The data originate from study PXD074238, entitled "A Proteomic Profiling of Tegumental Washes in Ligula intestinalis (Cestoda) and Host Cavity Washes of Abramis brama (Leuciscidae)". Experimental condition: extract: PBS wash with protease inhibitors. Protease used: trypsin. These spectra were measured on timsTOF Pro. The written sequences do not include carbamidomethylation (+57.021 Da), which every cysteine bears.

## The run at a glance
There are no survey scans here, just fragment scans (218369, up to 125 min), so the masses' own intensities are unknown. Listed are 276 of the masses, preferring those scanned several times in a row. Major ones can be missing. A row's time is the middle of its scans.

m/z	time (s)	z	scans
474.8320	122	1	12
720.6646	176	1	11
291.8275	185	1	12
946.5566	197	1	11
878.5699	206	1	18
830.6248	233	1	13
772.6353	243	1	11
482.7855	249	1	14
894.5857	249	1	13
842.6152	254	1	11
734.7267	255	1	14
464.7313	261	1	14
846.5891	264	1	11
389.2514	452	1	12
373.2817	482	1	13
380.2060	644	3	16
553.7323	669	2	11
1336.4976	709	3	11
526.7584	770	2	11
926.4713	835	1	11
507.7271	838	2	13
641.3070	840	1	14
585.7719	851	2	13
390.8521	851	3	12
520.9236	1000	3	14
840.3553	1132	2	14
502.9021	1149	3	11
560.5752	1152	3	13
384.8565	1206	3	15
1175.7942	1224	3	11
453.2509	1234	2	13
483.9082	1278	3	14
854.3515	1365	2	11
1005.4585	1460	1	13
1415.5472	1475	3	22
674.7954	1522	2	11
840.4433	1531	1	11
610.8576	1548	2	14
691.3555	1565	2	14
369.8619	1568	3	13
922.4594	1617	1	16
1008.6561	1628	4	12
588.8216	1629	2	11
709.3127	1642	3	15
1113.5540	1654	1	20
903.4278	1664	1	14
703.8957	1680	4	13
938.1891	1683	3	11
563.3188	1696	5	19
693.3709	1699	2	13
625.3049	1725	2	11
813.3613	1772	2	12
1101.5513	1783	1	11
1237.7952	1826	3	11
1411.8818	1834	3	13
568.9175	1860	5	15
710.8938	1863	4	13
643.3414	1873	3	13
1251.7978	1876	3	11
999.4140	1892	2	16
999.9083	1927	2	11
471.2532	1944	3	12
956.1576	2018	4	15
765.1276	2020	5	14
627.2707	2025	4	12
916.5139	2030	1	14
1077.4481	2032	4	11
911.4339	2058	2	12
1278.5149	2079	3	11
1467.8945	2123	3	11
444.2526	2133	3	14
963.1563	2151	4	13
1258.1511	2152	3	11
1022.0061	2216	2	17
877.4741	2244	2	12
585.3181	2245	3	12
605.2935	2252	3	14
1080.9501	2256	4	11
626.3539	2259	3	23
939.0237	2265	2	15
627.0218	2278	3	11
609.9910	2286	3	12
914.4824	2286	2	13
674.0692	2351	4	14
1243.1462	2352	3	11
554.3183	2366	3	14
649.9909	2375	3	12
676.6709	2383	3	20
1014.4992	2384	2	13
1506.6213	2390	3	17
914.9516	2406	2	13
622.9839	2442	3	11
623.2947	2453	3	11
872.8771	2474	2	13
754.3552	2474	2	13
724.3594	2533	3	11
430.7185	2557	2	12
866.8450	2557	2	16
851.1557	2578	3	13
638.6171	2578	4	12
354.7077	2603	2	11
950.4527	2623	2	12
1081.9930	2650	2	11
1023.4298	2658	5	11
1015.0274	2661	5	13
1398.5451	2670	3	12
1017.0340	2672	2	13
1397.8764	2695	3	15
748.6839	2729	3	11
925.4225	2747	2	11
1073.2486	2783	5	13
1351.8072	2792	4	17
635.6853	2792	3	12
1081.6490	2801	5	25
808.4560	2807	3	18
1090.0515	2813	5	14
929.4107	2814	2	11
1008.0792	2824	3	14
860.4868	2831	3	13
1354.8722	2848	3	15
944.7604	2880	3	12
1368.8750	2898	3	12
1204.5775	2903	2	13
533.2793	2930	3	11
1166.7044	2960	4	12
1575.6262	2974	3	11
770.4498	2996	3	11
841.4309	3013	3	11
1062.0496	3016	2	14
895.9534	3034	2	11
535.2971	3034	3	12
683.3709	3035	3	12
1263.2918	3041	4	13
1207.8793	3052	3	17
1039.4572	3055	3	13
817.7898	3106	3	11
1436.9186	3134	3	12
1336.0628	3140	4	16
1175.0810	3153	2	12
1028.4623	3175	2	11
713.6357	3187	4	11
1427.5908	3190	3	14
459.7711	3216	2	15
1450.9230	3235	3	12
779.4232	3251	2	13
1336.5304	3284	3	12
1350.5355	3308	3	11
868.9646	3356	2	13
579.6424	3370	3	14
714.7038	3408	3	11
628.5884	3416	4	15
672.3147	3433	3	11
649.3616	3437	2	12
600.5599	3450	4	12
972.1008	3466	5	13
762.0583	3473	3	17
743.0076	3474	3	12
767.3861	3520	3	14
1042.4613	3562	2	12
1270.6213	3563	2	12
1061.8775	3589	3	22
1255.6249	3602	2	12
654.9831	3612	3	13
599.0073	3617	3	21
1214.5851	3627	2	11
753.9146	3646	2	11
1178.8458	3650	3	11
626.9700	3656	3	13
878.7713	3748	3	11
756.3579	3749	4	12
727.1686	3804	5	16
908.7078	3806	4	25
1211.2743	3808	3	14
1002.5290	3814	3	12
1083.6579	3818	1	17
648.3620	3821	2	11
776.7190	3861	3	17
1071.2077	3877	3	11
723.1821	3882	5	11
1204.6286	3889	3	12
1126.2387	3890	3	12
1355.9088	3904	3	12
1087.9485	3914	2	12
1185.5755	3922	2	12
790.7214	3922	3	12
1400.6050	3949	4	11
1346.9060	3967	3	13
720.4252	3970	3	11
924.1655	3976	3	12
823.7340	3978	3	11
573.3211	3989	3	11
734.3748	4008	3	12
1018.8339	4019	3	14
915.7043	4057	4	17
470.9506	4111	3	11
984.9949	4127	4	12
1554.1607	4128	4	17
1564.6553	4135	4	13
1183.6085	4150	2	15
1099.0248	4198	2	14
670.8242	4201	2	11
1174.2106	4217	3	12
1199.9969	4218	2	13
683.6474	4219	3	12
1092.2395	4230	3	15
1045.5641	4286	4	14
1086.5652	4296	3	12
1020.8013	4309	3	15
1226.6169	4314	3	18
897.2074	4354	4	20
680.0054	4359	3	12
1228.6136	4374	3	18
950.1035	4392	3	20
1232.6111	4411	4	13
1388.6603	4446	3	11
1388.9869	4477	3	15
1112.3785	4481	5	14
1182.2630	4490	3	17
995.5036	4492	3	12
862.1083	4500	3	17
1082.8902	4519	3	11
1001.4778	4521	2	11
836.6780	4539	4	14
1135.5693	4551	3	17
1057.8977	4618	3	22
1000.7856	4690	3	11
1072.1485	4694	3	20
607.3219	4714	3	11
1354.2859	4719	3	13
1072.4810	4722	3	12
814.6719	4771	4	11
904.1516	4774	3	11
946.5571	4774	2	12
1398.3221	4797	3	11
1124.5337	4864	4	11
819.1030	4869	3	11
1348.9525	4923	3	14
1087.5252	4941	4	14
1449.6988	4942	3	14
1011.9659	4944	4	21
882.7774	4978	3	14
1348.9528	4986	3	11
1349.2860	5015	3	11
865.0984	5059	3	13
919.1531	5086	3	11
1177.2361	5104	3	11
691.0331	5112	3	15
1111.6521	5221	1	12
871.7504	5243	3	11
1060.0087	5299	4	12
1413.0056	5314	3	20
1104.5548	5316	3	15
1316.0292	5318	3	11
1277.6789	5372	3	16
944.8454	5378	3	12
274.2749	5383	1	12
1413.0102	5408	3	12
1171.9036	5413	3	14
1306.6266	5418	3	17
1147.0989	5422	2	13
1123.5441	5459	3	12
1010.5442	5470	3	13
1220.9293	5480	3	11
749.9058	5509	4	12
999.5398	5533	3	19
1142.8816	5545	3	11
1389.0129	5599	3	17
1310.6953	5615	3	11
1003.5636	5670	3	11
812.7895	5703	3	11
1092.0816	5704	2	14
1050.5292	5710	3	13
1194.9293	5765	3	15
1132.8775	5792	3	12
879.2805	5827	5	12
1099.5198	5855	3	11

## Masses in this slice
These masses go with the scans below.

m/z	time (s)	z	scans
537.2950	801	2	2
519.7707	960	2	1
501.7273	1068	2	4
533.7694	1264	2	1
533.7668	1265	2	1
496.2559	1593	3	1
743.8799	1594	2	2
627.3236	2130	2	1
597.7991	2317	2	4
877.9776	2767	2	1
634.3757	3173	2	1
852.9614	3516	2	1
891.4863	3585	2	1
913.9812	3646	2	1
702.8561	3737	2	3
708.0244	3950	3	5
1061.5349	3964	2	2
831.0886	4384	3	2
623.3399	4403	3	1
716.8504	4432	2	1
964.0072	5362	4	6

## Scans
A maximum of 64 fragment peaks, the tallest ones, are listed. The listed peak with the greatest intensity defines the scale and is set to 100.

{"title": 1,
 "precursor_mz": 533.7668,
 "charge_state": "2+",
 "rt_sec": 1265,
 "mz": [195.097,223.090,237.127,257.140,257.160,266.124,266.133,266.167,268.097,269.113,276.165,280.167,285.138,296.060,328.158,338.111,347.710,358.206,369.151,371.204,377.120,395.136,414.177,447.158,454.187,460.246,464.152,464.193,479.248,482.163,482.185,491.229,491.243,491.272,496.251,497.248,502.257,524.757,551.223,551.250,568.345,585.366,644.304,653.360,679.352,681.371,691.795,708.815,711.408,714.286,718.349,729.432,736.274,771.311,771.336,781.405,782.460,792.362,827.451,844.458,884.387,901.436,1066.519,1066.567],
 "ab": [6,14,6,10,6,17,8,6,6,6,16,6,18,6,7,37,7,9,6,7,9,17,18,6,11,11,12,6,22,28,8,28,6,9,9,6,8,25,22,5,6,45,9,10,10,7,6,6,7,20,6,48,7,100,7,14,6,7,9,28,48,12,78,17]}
Matched peaks: 729.432 [y7], 585.366 [y5], 338.111 [b3], 482.163 [b5], 844.458 [y8], 524.757 [p-H2O++], 395.136 [b4], 276.165 [y2], 464.152 [b5-H2O], 358.206 [y3-NH3], 377.120 [b4-H2O], 711.408 [y7-H2O], 568.345 [y5-NH3]
Proposed peptide: (fo)-GHDGSPLVTR (0.90)

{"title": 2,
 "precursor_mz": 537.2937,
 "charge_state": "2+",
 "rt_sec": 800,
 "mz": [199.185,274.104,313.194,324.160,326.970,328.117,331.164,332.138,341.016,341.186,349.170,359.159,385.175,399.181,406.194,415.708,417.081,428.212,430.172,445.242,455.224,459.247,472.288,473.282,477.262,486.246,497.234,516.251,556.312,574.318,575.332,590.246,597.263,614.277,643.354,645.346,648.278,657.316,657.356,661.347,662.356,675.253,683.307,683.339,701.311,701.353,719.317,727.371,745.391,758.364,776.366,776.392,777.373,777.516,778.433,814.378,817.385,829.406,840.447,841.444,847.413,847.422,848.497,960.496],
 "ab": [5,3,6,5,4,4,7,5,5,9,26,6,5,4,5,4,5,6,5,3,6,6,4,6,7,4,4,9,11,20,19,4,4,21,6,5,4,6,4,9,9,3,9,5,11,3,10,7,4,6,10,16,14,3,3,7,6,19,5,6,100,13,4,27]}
Matched peaks: 847.413 [y8], 960.496 [y9], 349.170 [y3], 574.318 [y5], 829.406 [y8-H2O], 556.312 [y5-H2O], 776.366 [y7], 661.347 [y6], 331.164 [y3-H2O], 477.262 [y4], 758.364 [y7-H2O], 428.212 [internal DSPK], 840.447 [b8], 274.104 [internal ADS]
Proposed peptide: LIADSPKDSK (0.99)

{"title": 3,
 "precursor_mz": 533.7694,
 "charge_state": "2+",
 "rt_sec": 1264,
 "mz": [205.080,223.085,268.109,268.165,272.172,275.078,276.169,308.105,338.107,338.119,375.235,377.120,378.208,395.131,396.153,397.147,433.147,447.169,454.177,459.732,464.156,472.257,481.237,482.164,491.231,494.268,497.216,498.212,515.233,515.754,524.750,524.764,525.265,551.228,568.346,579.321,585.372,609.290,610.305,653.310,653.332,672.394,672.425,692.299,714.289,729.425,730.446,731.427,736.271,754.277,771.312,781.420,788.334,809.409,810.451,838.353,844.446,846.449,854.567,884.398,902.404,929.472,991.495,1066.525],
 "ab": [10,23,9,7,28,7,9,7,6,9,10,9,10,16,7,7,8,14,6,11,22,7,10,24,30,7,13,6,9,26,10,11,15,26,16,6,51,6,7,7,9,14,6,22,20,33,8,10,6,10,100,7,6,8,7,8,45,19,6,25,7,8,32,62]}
The same precursor as scan 1 and at about the same time. The peaks in common include that scan's b3, b4, b5, y2, y5, y7 and y8.
Matched peaks: 1066.525 [p], 585.372 [y5], 844.446 [y8], 729.425 [y7], 482.164 [b5], 223.085 [b2], 464.156 [b5-H2O], 692.299 [b7], 395.131 [b4], 568.346 [y5-NH3], 525.265 [p-H2O++ isotope], 524.764 [p-H2O++], 375.235 [y3], 276.169 [y2], 377.120 [b4-H2O], 397.147 [internal HDGS], 338.107 [b3]
Proposed peptide: (fo)-GHDGSPLVTR (0.85)

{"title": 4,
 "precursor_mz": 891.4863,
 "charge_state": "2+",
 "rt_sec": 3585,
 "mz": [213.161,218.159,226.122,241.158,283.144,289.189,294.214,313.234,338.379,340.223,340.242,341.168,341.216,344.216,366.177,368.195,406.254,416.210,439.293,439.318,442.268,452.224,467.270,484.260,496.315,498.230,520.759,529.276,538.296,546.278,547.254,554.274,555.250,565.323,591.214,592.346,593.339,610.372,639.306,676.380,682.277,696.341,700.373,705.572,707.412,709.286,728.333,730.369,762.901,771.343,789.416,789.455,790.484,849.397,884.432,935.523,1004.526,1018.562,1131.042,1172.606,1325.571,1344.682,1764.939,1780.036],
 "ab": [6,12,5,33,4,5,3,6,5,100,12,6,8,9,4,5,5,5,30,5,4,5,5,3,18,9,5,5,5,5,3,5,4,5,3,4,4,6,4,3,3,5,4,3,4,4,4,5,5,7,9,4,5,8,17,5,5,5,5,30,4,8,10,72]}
Matched peaks: 340.223 [b3], 241.158 [b2], 1172.606 [y11], 439.293 [b4], 496.315 [b5], 498.230 [internal PANTN], 789.416 [y7], 213.161 [a2], 1004.526 [y9], 368.195 [internal VGNP], 529.276 [y10-H2O++], 289.189 [y3], 762.901 [y15-NH3++], 707.412 [b7], 593.339 [b6-NH3], 592.346 [b6-H2O], 283.144 [internal NPA]
Proposed peptide: (fo)-VLVVGNPANTNCLIAAK (0.90)

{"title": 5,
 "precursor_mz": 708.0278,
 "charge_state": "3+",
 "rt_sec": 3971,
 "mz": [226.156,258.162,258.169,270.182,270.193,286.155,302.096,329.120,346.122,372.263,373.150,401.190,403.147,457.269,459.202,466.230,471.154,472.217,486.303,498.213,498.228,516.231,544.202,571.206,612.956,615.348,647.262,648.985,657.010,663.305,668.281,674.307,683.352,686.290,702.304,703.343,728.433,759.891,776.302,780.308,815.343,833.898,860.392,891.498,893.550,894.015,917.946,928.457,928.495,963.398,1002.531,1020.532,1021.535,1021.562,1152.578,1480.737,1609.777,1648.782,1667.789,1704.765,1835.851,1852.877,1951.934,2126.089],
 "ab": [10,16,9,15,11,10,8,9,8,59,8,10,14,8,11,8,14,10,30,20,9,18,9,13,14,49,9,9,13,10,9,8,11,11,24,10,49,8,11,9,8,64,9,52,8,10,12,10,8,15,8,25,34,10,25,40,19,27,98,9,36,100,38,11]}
Matched peaks: 1852.877 [y15], 833.898 [y14++], 372.263 [y3], 891.498 [y7], 615.348 [y5], 728.433 [y6], 1480.737 [y12], 1951.934 [y16], 1835.851 [y15-NH3], 486.303 [y4], 1648.782 [y14-H2O], 1020.532 [y8], 1609.777 [y13], 258.162 [internal VW-CO], 270.182 [b3], 403.147 [internal GEDT], 917.946 [y15-H2O++], 683.352 [y11++], 286.155 [internal VW], 472.217 [internal VWGE], 226.156 [internal PK], 302.096 [internal GED], 373.150 [internal WGE], 1002.531 [y8-H2O], 346.122 [internal EDT]
Proposed peptide: GIVWGEDTLMEYLENPKK (0.99)

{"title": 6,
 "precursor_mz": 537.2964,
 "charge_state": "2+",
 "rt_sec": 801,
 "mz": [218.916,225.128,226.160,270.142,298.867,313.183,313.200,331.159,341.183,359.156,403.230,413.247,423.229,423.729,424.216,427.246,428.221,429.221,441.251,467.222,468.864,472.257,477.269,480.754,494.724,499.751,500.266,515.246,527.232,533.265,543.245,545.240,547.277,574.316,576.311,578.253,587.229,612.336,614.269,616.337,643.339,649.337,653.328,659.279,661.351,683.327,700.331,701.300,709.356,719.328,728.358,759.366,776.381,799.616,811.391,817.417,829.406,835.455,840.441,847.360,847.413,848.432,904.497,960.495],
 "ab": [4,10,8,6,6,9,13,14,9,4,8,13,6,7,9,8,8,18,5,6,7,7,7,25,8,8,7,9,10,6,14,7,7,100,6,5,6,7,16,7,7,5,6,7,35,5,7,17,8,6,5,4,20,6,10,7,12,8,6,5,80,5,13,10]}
Same precursor as scan 2 and at about the same time. Recurring here: scan 2's b8, y4, y5, y6, y7, y8 and y9.
Matched peaks: 574.316 [y5], 847.413 [y8], 661.351 [y6], 480.754 [y9++], 776.381 [y7], 331.159 [y3-H2O], 413.247 [b4], 829.406 [y8-H2O], 960.495 [y9], 341.183 [internal PKD], 424.216 [y8++], 477.269 [y4], 643.339 [y6-H2O], 500.266 [b5], 840.441 [b8], 759.366 [y7-NH3]
Proposed peptide: LIADSPKDSK (0.99)

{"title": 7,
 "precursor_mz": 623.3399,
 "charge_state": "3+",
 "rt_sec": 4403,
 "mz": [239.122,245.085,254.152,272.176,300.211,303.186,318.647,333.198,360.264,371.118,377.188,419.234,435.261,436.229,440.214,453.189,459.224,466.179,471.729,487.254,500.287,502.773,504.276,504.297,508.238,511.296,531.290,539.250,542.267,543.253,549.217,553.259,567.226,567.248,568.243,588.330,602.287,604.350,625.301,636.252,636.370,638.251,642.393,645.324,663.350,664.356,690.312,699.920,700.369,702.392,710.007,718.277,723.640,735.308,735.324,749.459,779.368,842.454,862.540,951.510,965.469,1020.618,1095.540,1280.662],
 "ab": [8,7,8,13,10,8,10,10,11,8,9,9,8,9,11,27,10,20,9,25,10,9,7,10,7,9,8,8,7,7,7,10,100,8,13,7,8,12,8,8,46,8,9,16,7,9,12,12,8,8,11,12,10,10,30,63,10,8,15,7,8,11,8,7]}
Matched peaks: 567.226 [b4], 749.459 [y6], 636.370 [y5], 735.324 [b6], 453.189 [b3], 862.540 [y7], 1020.618 [y9], 459.224 [b8-H2O++], 642.393 [y12-H2O++], 549.217 [b4-H2O]
Proposed peptide: EHWNPAISALIYNVLK (0.90)

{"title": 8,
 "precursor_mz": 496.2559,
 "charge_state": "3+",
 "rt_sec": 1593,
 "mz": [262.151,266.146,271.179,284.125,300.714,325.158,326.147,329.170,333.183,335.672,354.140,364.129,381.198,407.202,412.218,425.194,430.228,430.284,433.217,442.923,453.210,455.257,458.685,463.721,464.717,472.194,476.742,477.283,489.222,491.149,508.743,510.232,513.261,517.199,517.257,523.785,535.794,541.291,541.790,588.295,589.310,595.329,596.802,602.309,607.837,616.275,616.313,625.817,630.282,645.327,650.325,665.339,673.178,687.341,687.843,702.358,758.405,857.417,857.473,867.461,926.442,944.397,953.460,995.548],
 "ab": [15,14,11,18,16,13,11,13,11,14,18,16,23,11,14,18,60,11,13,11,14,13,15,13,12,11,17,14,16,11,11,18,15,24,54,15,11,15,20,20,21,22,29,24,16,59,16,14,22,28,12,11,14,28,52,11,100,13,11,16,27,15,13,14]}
Matched peaks: 758.405 [y8], 430.228 [y4], 517.257 [y5], 596.802 [y12-H2O++], 687.341 [y13++], 630.282 [b5], 588.295 [y6], 284.125 [internal PEG], 354.140 [internal ESH], 476.742 [b9-H2O++], 541.291 [y11++], 412.218 [y4-H2O], 453.210 [internal ESHV], 333.183 [y3], 857.473 [y9]
Proposed peptide: IYESHVGIASPEGK (0.99)

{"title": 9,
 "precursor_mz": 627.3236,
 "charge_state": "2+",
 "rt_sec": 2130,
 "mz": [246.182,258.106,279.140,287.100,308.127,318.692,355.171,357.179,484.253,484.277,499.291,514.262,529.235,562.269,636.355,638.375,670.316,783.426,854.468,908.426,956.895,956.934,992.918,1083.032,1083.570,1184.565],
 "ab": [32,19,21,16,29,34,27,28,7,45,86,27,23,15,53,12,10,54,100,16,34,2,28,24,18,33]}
Matched peaks: 854.468 [y7], 499.291 [y4], 783.426 [y6], 636.355 [y5], 484.277 [y8++], 287.100 [b3]
Proposed peptide: GNDIAFHINPR (0.50); alternatively GNDIAFHLNPR (0.50)
These differ only by I and L, which have the same mass.

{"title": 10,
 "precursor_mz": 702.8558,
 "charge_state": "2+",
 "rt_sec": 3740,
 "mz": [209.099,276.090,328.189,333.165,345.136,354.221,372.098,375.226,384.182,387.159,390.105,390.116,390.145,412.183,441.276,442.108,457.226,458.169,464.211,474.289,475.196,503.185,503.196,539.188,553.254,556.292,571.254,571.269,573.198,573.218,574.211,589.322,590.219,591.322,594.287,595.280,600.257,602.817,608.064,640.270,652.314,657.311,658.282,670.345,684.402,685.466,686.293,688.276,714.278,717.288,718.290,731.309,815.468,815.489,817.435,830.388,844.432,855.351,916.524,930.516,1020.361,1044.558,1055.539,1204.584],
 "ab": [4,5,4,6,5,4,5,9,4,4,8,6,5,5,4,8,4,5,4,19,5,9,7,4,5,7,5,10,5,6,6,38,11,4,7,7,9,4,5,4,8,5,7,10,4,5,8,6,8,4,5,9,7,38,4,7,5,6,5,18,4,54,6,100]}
Matched peaks: 1204.584 [y10], 1044.558 [y9], 815.489 [y7], 589.322 [y5], 474.289 [y4], 930.516 [y8], 590.219 [b5], 375.226 [y3], 390.105 [internal CND], 686.293 [b6-NH3], 503.196 [internal ICND], 594.287 [y10-NH3++], 333.165 [a3], 475.196 [b4], 458.169 [b4-NH3], 573.198 [b5-NH3], 328.189 [internal LDV], 684.402 [y6-H2O]
Proposed peptide: SICNDILDVLDK (0.99)

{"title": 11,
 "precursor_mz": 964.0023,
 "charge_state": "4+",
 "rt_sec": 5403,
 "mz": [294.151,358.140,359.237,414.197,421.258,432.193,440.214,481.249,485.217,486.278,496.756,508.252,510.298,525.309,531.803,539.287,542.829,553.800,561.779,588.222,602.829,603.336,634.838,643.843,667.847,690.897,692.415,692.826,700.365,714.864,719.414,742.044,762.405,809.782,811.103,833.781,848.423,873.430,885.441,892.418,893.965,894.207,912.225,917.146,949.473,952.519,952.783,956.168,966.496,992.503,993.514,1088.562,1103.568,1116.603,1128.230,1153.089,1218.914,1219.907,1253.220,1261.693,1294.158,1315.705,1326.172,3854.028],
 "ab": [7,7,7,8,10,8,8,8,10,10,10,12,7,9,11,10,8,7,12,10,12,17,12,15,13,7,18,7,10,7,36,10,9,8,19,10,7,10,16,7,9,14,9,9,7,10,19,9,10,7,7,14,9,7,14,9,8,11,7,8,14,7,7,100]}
Matched peaks: no assignments
Proposed peptide: not identified

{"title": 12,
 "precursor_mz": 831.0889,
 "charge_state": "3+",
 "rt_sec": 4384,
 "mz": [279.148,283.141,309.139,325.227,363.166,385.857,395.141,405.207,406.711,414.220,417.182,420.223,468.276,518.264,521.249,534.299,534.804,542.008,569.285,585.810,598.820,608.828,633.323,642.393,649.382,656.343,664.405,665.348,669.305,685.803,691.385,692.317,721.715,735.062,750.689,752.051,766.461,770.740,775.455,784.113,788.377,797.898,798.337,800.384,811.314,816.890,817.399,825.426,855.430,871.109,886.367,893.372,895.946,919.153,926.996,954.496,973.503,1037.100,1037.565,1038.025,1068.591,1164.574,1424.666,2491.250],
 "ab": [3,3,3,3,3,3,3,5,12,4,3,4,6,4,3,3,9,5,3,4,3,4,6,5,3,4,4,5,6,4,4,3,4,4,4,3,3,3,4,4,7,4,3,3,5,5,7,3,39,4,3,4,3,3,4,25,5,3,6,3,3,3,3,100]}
Matched peaks: 2491.250 [p], 855.430 [b7], 954.496 [b8], 788.377 [b13++], 817.399 [b14++ isotope], 633.323 [y5], 665.348 [b11++], 405.207 [y3], 816.890 [b14++], 518.264 [b4], 656.343 [b11-H2O++], 825.426 [p-NH3+++], 417.182 [internal MDGL], 1424.666 [y12], 534.299 [b9++], 598.820 [b10-H2O++]
Proposed peptide: (ac)-SYKPVTHVLFDMDGLLLDTER (0.90)

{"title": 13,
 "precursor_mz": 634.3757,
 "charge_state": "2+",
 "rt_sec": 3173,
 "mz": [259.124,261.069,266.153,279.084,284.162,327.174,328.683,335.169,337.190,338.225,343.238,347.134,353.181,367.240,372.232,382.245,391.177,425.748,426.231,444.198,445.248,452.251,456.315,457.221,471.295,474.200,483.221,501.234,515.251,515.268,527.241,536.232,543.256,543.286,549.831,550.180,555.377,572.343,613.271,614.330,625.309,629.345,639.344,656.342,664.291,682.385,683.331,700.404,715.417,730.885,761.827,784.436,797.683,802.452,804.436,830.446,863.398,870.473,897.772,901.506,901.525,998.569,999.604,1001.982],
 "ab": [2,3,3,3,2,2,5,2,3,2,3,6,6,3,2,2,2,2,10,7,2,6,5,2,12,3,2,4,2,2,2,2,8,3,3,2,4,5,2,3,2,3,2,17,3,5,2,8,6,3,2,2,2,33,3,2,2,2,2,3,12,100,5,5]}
Matched peaks: 998.569 [y9], 802.452 [y7], 656.342 [internal PVSCVL], 901.525 [y8], 715.417 [y6], 456.315 [y4], 555.377 [y5], 367.240 [b4], 343.238 [y3], 784.436 [y7-H2O], 284.162 [internal PVS]
Proposed peptide: LGVPVSCVLPVK (0.99)

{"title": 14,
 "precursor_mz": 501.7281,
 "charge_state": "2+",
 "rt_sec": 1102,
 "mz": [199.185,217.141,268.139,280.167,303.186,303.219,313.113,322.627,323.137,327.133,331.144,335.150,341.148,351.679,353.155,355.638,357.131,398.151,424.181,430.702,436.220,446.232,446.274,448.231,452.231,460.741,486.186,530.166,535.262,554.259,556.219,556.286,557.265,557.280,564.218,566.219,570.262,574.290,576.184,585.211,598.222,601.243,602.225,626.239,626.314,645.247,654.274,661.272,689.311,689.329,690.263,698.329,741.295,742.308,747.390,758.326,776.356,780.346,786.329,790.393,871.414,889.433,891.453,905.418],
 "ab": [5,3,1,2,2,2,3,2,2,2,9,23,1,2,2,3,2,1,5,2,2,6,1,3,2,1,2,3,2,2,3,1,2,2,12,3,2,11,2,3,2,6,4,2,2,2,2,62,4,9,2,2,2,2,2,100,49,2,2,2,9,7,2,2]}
Matched peaks: 758.326 [y6], 661.272 [y5], 335.150 [y2], 564.218 [y4], 871.414 [y7], 331.144 [y5++], 424.181 [internal PPND], 322.627 [y5-NH3++], 741.295 [y6-NH3], 327.133 [internal PND], 535.262 [b5-H2O]
Proposed peptide: MLPPNDCR (0.95)

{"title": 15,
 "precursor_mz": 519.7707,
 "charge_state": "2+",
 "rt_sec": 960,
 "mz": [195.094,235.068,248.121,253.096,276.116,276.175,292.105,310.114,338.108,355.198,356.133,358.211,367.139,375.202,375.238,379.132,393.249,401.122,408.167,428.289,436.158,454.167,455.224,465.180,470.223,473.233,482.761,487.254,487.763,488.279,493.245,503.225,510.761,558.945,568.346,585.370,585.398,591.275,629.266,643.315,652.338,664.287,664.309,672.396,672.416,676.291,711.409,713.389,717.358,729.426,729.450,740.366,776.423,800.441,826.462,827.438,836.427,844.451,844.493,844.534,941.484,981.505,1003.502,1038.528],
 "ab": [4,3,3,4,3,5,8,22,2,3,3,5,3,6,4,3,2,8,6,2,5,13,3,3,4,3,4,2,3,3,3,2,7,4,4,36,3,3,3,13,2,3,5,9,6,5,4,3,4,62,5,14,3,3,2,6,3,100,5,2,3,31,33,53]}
Compared with scan 1, the neutral mass is about 27.99 Da lighter. Recurring here: scan 1's y5, y7 and y8. Moved by the same mass: scan 1's b3 to 310.114, b4 to 367.139, b5 to 454.167.
Matched peaks: 844.451 [y8], 729.426 [y7], 1038.528 [p], 585.370 [y5], 981.505 [y9], 310.114 [b3], 454.167 [b5], 672.396 [y6], 292.105 [b3-H2O], 510.761 [p-H2O++], 827.438 [y8-NH3], 436.158 [b5-H2O], 358.211 [y3-NH3], 664.309 [b7], 568.346 [y5-NH3], 711.409 [y7-H2O], 375.238 [y3], 355.198 [internal GSPL], 367.139 [b4], 276.116 [b6++]
Proposed peptide: GHDGSPLVTR (0.99)

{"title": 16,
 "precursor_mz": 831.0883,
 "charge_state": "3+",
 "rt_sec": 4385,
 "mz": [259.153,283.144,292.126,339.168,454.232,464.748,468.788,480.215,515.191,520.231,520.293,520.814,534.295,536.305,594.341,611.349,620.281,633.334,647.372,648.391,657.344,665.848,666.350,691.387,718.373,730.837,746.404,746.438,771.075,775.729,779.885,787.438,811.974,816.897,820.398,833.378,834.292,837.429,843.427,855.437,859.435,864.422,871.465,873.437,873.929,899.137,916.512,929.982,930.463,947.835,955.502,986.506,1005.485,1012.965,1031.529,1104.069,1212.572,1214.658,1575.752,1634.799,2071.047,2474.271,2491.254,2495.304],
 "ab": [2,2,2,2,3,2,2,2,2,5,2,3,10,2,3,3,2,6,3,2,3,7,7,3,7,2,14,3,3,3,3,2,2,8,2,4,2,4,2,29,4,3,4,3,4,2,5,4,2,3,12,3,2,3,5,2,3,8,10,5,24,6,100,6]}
Same precursor as scan 12 and at about the same time. Recurring here: that scan's b7, b9++ and b14++.
Matched peaks: 2491.254 [p], 855.437 [b7], 2071.047 [y18], 746.404 [y6], 1575.752 [b13], 534.295 [b9++], 816.897 [b14++], 1214.658 [b10], 718.373 [b6], 1031.529 [y9], 916.512 [y8], 520.231 [y4], 837.429 [b7-H2O], 929.982 [b16++], 873.437 [b15++], 864.422 [b15-H2O++], 986.506 [b17++]
Proposed peptide: (ac)-SYKPVTHVLFDMDGLLLDTER (0.99)

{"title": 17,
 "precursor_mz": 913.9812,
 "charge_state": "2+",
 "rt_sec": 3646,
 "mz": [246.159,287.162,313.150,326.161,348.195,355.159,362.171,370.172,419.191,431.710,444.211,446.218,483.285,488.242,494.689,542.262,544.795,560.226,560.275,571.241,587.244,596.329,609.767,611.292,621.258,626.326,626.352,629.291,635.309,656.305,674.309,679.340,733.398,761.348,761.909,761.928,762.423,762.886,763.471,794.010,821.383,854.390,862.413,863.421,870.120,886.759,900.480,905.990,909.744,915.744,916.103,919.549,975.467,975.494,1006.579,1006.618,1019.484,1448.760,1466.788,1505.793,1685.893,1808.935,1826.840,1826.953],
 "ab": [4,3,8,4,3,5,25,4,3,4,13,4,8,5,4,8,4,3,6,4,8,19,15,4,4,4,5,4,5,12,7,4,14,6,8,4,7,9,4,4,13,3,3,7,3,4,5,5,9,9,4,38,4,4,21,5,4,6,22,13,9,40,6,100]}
Matched peaks: 1826.953 [p], 919.549 [y8], 362.171 [b3], 1006.579 [y9], 596.329 [y5], 733.398 [y13++], 821.383 [b7], 1505.793 [y14-NH3], 656.305 [b6-H2O], 1685.893 [y15], 313.150 [internal PTN], 761.909 [y14++], 542.262 [b5-H2O], 674.309 [b6], 1448.760 [y13-NH3], 560.275 [b5], 246.159 [y2], 370.172 [internal GPTN], 419.191 [internal YGPT]
Proposed peptide: (fo)-LYGPTNFSPIINHVAR (0.90)

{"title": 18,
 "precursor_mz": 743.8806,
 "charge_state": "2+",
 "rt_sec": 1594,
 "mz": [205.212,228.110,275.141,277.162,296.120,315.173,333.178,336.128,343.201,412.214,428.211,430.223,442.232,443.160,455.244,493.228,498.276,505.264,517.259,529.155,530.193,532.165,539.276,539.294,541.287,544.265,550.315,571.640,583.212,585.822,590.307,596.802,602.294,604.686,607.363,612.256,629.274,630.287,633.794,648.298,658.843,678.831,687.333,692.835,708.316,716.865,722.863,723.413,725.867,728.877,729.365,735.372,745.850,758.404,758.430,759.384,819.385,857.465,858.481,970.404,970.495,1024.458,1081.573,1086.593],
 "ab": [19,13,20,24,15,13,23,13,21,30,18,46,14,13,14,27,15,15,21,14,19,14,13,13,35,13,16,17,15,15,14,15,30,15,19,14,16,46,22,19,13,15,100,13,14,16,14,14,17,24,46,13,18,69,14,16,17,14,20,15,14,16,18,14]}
Same neutral mass as scan 8, at another charge and at about the same time. The peaks in common include that scan's b5, y3, y4, y5, y8, y9, y11++ and y13++.
Matched peaks: 687.333 [y13++], 758.404 [y8], 630.287 [b5], 430.223 [y4], 729.365 [b6], 541.287 [y11++], 412.214 [y4-H2O], 602.294 [a5], 493.228 [b4], 333.178 [y3], 517.259 [y5], 1081.573 [y11], 596.802 [y12-H2O++], 678.831 [y13-NH3++], 970.495 [b9], 857.465 [y9], 735.372 [p-NH3++]
Proposed peptide: IYESHVGIASPEGK (0.99)

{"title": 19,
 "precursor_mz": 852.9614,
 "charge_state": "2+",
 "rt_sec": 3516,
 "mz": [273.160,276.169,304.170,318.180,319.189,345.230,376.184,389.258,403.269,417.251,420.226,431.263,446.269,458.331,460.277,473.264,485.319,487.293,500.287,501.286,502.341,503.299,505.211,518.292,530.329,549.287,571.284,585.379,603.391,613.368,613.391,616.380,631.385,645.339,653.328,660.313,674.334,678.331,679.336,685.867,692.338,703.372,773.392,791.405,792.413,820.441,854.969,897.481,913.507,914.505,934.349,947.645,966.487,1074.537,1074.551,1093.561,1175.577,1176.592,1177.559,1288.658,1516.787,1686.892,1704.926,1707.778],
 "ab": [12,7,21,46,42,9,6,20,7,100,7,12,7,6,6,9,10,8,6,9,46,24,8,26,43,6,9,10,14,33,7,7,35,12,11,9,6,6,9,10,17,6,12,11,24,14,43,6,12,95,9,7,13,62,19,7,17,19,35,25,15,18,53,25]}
Matched peaks: 417.251 [b4], 914.505 [y9], 1074.537 [y10], 318.180 [b3], 502.341 [a5], 530.329 [b5], 631.385 [b6], 613.368 [b6-H2O], 1288.658 [y12], 503.299 [y5], 389.258 [a4], 1175.577 [y11], 1516.787 [y14-H2O], 773.392 [b7-H2O], 791.405 [b7], 685.867 [y13-NH3++], 345.230 [y3], 616.380 [y6], 446.269 [y4], 897.481 [y9-NH3]
Proposed peptide: LGFVLTCPSNLGTGLR (0.99)

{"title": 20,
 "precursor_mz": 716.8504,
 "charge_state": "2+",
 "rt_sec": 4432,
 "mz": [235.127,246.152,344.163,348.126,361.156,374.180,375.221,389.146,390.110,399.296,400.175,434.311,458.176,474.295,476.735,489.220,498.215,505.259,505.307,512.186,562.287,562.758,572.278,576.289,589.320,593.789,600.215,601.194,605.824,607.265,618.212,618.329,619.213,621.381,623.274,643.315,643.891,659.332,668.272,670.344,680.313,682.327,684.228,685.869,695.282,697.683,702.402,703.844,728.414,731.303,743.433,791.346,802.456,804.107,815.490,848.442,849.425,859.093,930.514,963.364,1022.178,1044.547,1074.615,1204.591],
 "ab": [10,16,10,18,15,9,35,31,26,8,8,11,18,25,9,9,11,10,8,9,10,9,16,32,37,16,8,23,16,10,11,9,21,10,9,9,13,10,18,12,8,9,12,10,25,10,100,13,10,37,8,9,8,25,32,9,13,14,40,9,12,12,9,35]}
Relative to scan 10, this peptide measures about 27.99 Da heavier. Shared peaks include that scan's y3, y4, y5, y7, y8, y9 and y10. Moved by the same mass: that scan's b5 to 618.212.
Matched peaks: 702.402 [y6], 930.514 [y8], 589.320 [y5], 731.303 [b6], 375.221 [y3], 1204.591 [y10], 815.490 [y7], 389.146 [b3], 390.110 [internal CND], 474.295 [y4], 601.194 [b5-NH3], 593.789 [y10-H2O++], 361.156 [a3], 1044.547 [y9], 618.212 [b5], 659.332 [y11++], 600.215 [b5-H2O]
Proposed peptide: (fo)-SICNDILDVLDK (0.80); alternatively S(fo)ICNDILDVLDK (0.05)
The fragments leave the site open.

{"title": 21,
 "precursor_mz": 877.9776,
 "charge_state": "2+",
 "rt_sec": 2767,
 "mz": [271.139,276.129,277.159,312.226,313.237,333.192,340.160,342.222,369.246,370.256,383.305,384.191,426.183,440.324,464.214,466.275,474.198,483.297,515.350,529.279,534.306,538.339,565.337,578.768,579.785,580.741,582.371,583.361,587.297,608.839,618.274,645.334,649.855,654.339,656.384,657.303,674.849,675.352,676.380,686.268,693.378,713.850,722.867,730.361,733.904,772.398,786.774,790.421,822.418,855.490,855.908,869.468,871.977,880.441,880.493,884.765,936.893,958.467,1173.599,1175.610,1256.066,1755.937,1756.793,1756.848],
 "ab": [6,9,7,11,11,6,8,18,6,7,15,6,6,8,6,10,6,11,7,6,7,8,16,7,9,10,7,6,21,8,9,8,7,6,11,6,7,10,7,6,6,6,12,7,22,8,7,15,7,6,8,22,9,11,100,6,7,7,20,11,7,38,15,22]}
Matched peaks: 869.468 [p-NH3++], 587.297 [y11++], 1173.599 [y11], 565.337 [b6-NH3], 790.421 [y7], 312.226 [b3], 582.371 [b6], 515.350 [y5], 713.850 [y14-NH3++]
Proposed peptide: VLVVGNPANTN(deam)CLIAAK (0.45); alternatively VLVVGNPAN(deam)TNCLIAAK (0.05)
The fragments leave the site open.

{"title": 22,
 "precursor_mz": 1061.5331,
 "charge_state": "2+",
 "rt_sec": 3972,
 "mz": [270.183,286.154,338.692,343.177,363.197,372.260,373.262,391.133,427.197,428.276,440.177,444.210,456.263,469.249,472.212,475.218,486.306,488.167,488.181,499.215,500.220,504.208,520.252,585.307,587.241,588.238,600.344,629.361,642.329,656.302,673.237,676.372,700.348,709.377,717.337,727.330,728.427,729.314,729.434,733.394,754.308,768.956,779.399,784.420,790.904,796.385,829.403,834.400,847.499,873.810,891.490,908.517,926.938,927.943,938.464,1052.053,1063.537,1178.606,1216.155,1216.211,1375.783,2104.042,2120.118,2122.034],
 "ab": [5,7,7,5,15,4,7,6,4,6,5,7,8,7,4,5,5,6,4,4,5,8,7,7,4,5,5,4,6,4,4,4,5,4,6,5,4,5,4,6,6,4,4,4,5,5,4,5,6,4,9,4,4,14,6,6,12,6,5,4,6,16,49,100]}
Same neutral mass as scan 5, at another charge and at about the same time. The peaks in common include scan 5's b3, y3, y4, y6 and y7.
Matched peaks: 891.490 [y7], 456.263 [b4], 642.329 [b6], 796.385 [y13-H2O++], 270.183 [b3], 486.306 [y4], 926.938 [y15++], 372.260 [y3], 728.427 [y6]
Proposed peptide: GIVWGEDTLMEYLENPKK (0.90)

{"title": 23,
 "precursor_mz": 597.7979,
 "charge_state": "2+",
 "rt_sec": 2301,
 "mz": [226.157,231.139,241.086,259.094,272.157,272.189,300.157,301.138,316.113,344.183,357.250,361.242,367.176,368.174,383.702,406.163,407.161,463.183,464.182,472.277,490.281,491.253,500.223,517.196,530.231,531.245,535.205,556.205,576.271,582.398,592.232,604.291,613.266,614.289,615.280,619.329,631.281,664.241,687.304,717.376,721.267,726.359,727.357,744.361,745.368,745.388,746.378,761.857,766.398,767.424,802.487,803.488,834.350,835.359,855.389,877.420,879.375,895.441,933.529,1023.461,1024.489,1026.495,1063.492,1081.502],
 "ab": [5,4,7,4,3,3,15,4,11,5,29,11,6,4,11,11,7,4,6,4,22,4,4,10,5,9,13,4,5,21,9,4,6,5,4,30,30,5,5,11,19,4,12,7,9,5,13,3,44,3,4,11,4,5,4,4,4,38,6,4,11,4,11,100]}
Matched peaks: 1081.502 [y9], 766.398 [y6], 895.441 [y7], 619.329 [y5], 490.281 [y4], 300.157 [b3], 535.205 [internal EEFE], 383.702 [y6++], 1024.489 [y8], 406.163 [internal EEF], 1063.492 [y9-H2O], 361.242 [y3], 316.113 [internal GEE], 687.304 [b6-H2O], 576.271 [b5], 344.183 [internal EIT], 834.350 [b7], 463.183 [internal GEEF], 877.420 [y7-H2O], 472.277 [y4-H2O], 259.094 [internal EE], 272.157 [a3]
Proposed peptide: IGEEFEEITK (0.99)

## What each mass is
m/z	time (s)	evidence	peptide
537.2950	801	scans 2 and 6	LIADSPKDSK
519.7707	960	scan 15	GHDGSPLVTR
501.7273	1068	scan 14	MLPPNDCR
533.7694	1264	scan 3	(fo)-GHDGSPLVTR
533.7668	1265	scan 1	(fo)-GHDGSPLVTR
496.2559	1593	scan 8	IYESHVGIASPEGK
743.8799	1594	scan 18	IYESHVGIASPEGK
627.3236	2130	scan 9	GNDIAFHINPR (I or L uncertain)
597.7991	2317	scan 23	IGEEFEEITK
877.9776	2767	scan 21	VLVVGNPANTN(deam)CLIAAK (only a guess)
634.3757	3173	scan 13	LGVPVSCVLPVK
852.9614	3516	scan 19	LGFVLTCPSNLGTGLR
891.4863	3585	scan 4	(fo)-VLVVGNPANTNCLIAAK
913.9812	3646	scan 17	(fo)-LYGPTNFSPIINHVAR
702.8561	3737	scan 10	SICNDILDVLDK
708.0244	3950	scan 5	GIVWGEDTLMEYLENPKK
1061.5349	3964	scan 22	GIVWGEDTLMEYLENPKK
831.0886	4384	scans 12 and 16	(ac)-SYKPVTHVLFDMDGLLLDTER
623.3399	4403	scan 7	EHWNPAISALIYNVLK
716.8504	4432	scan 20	(fo)-SICNDILDVLDK (site uncertain)
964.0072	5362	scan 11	no label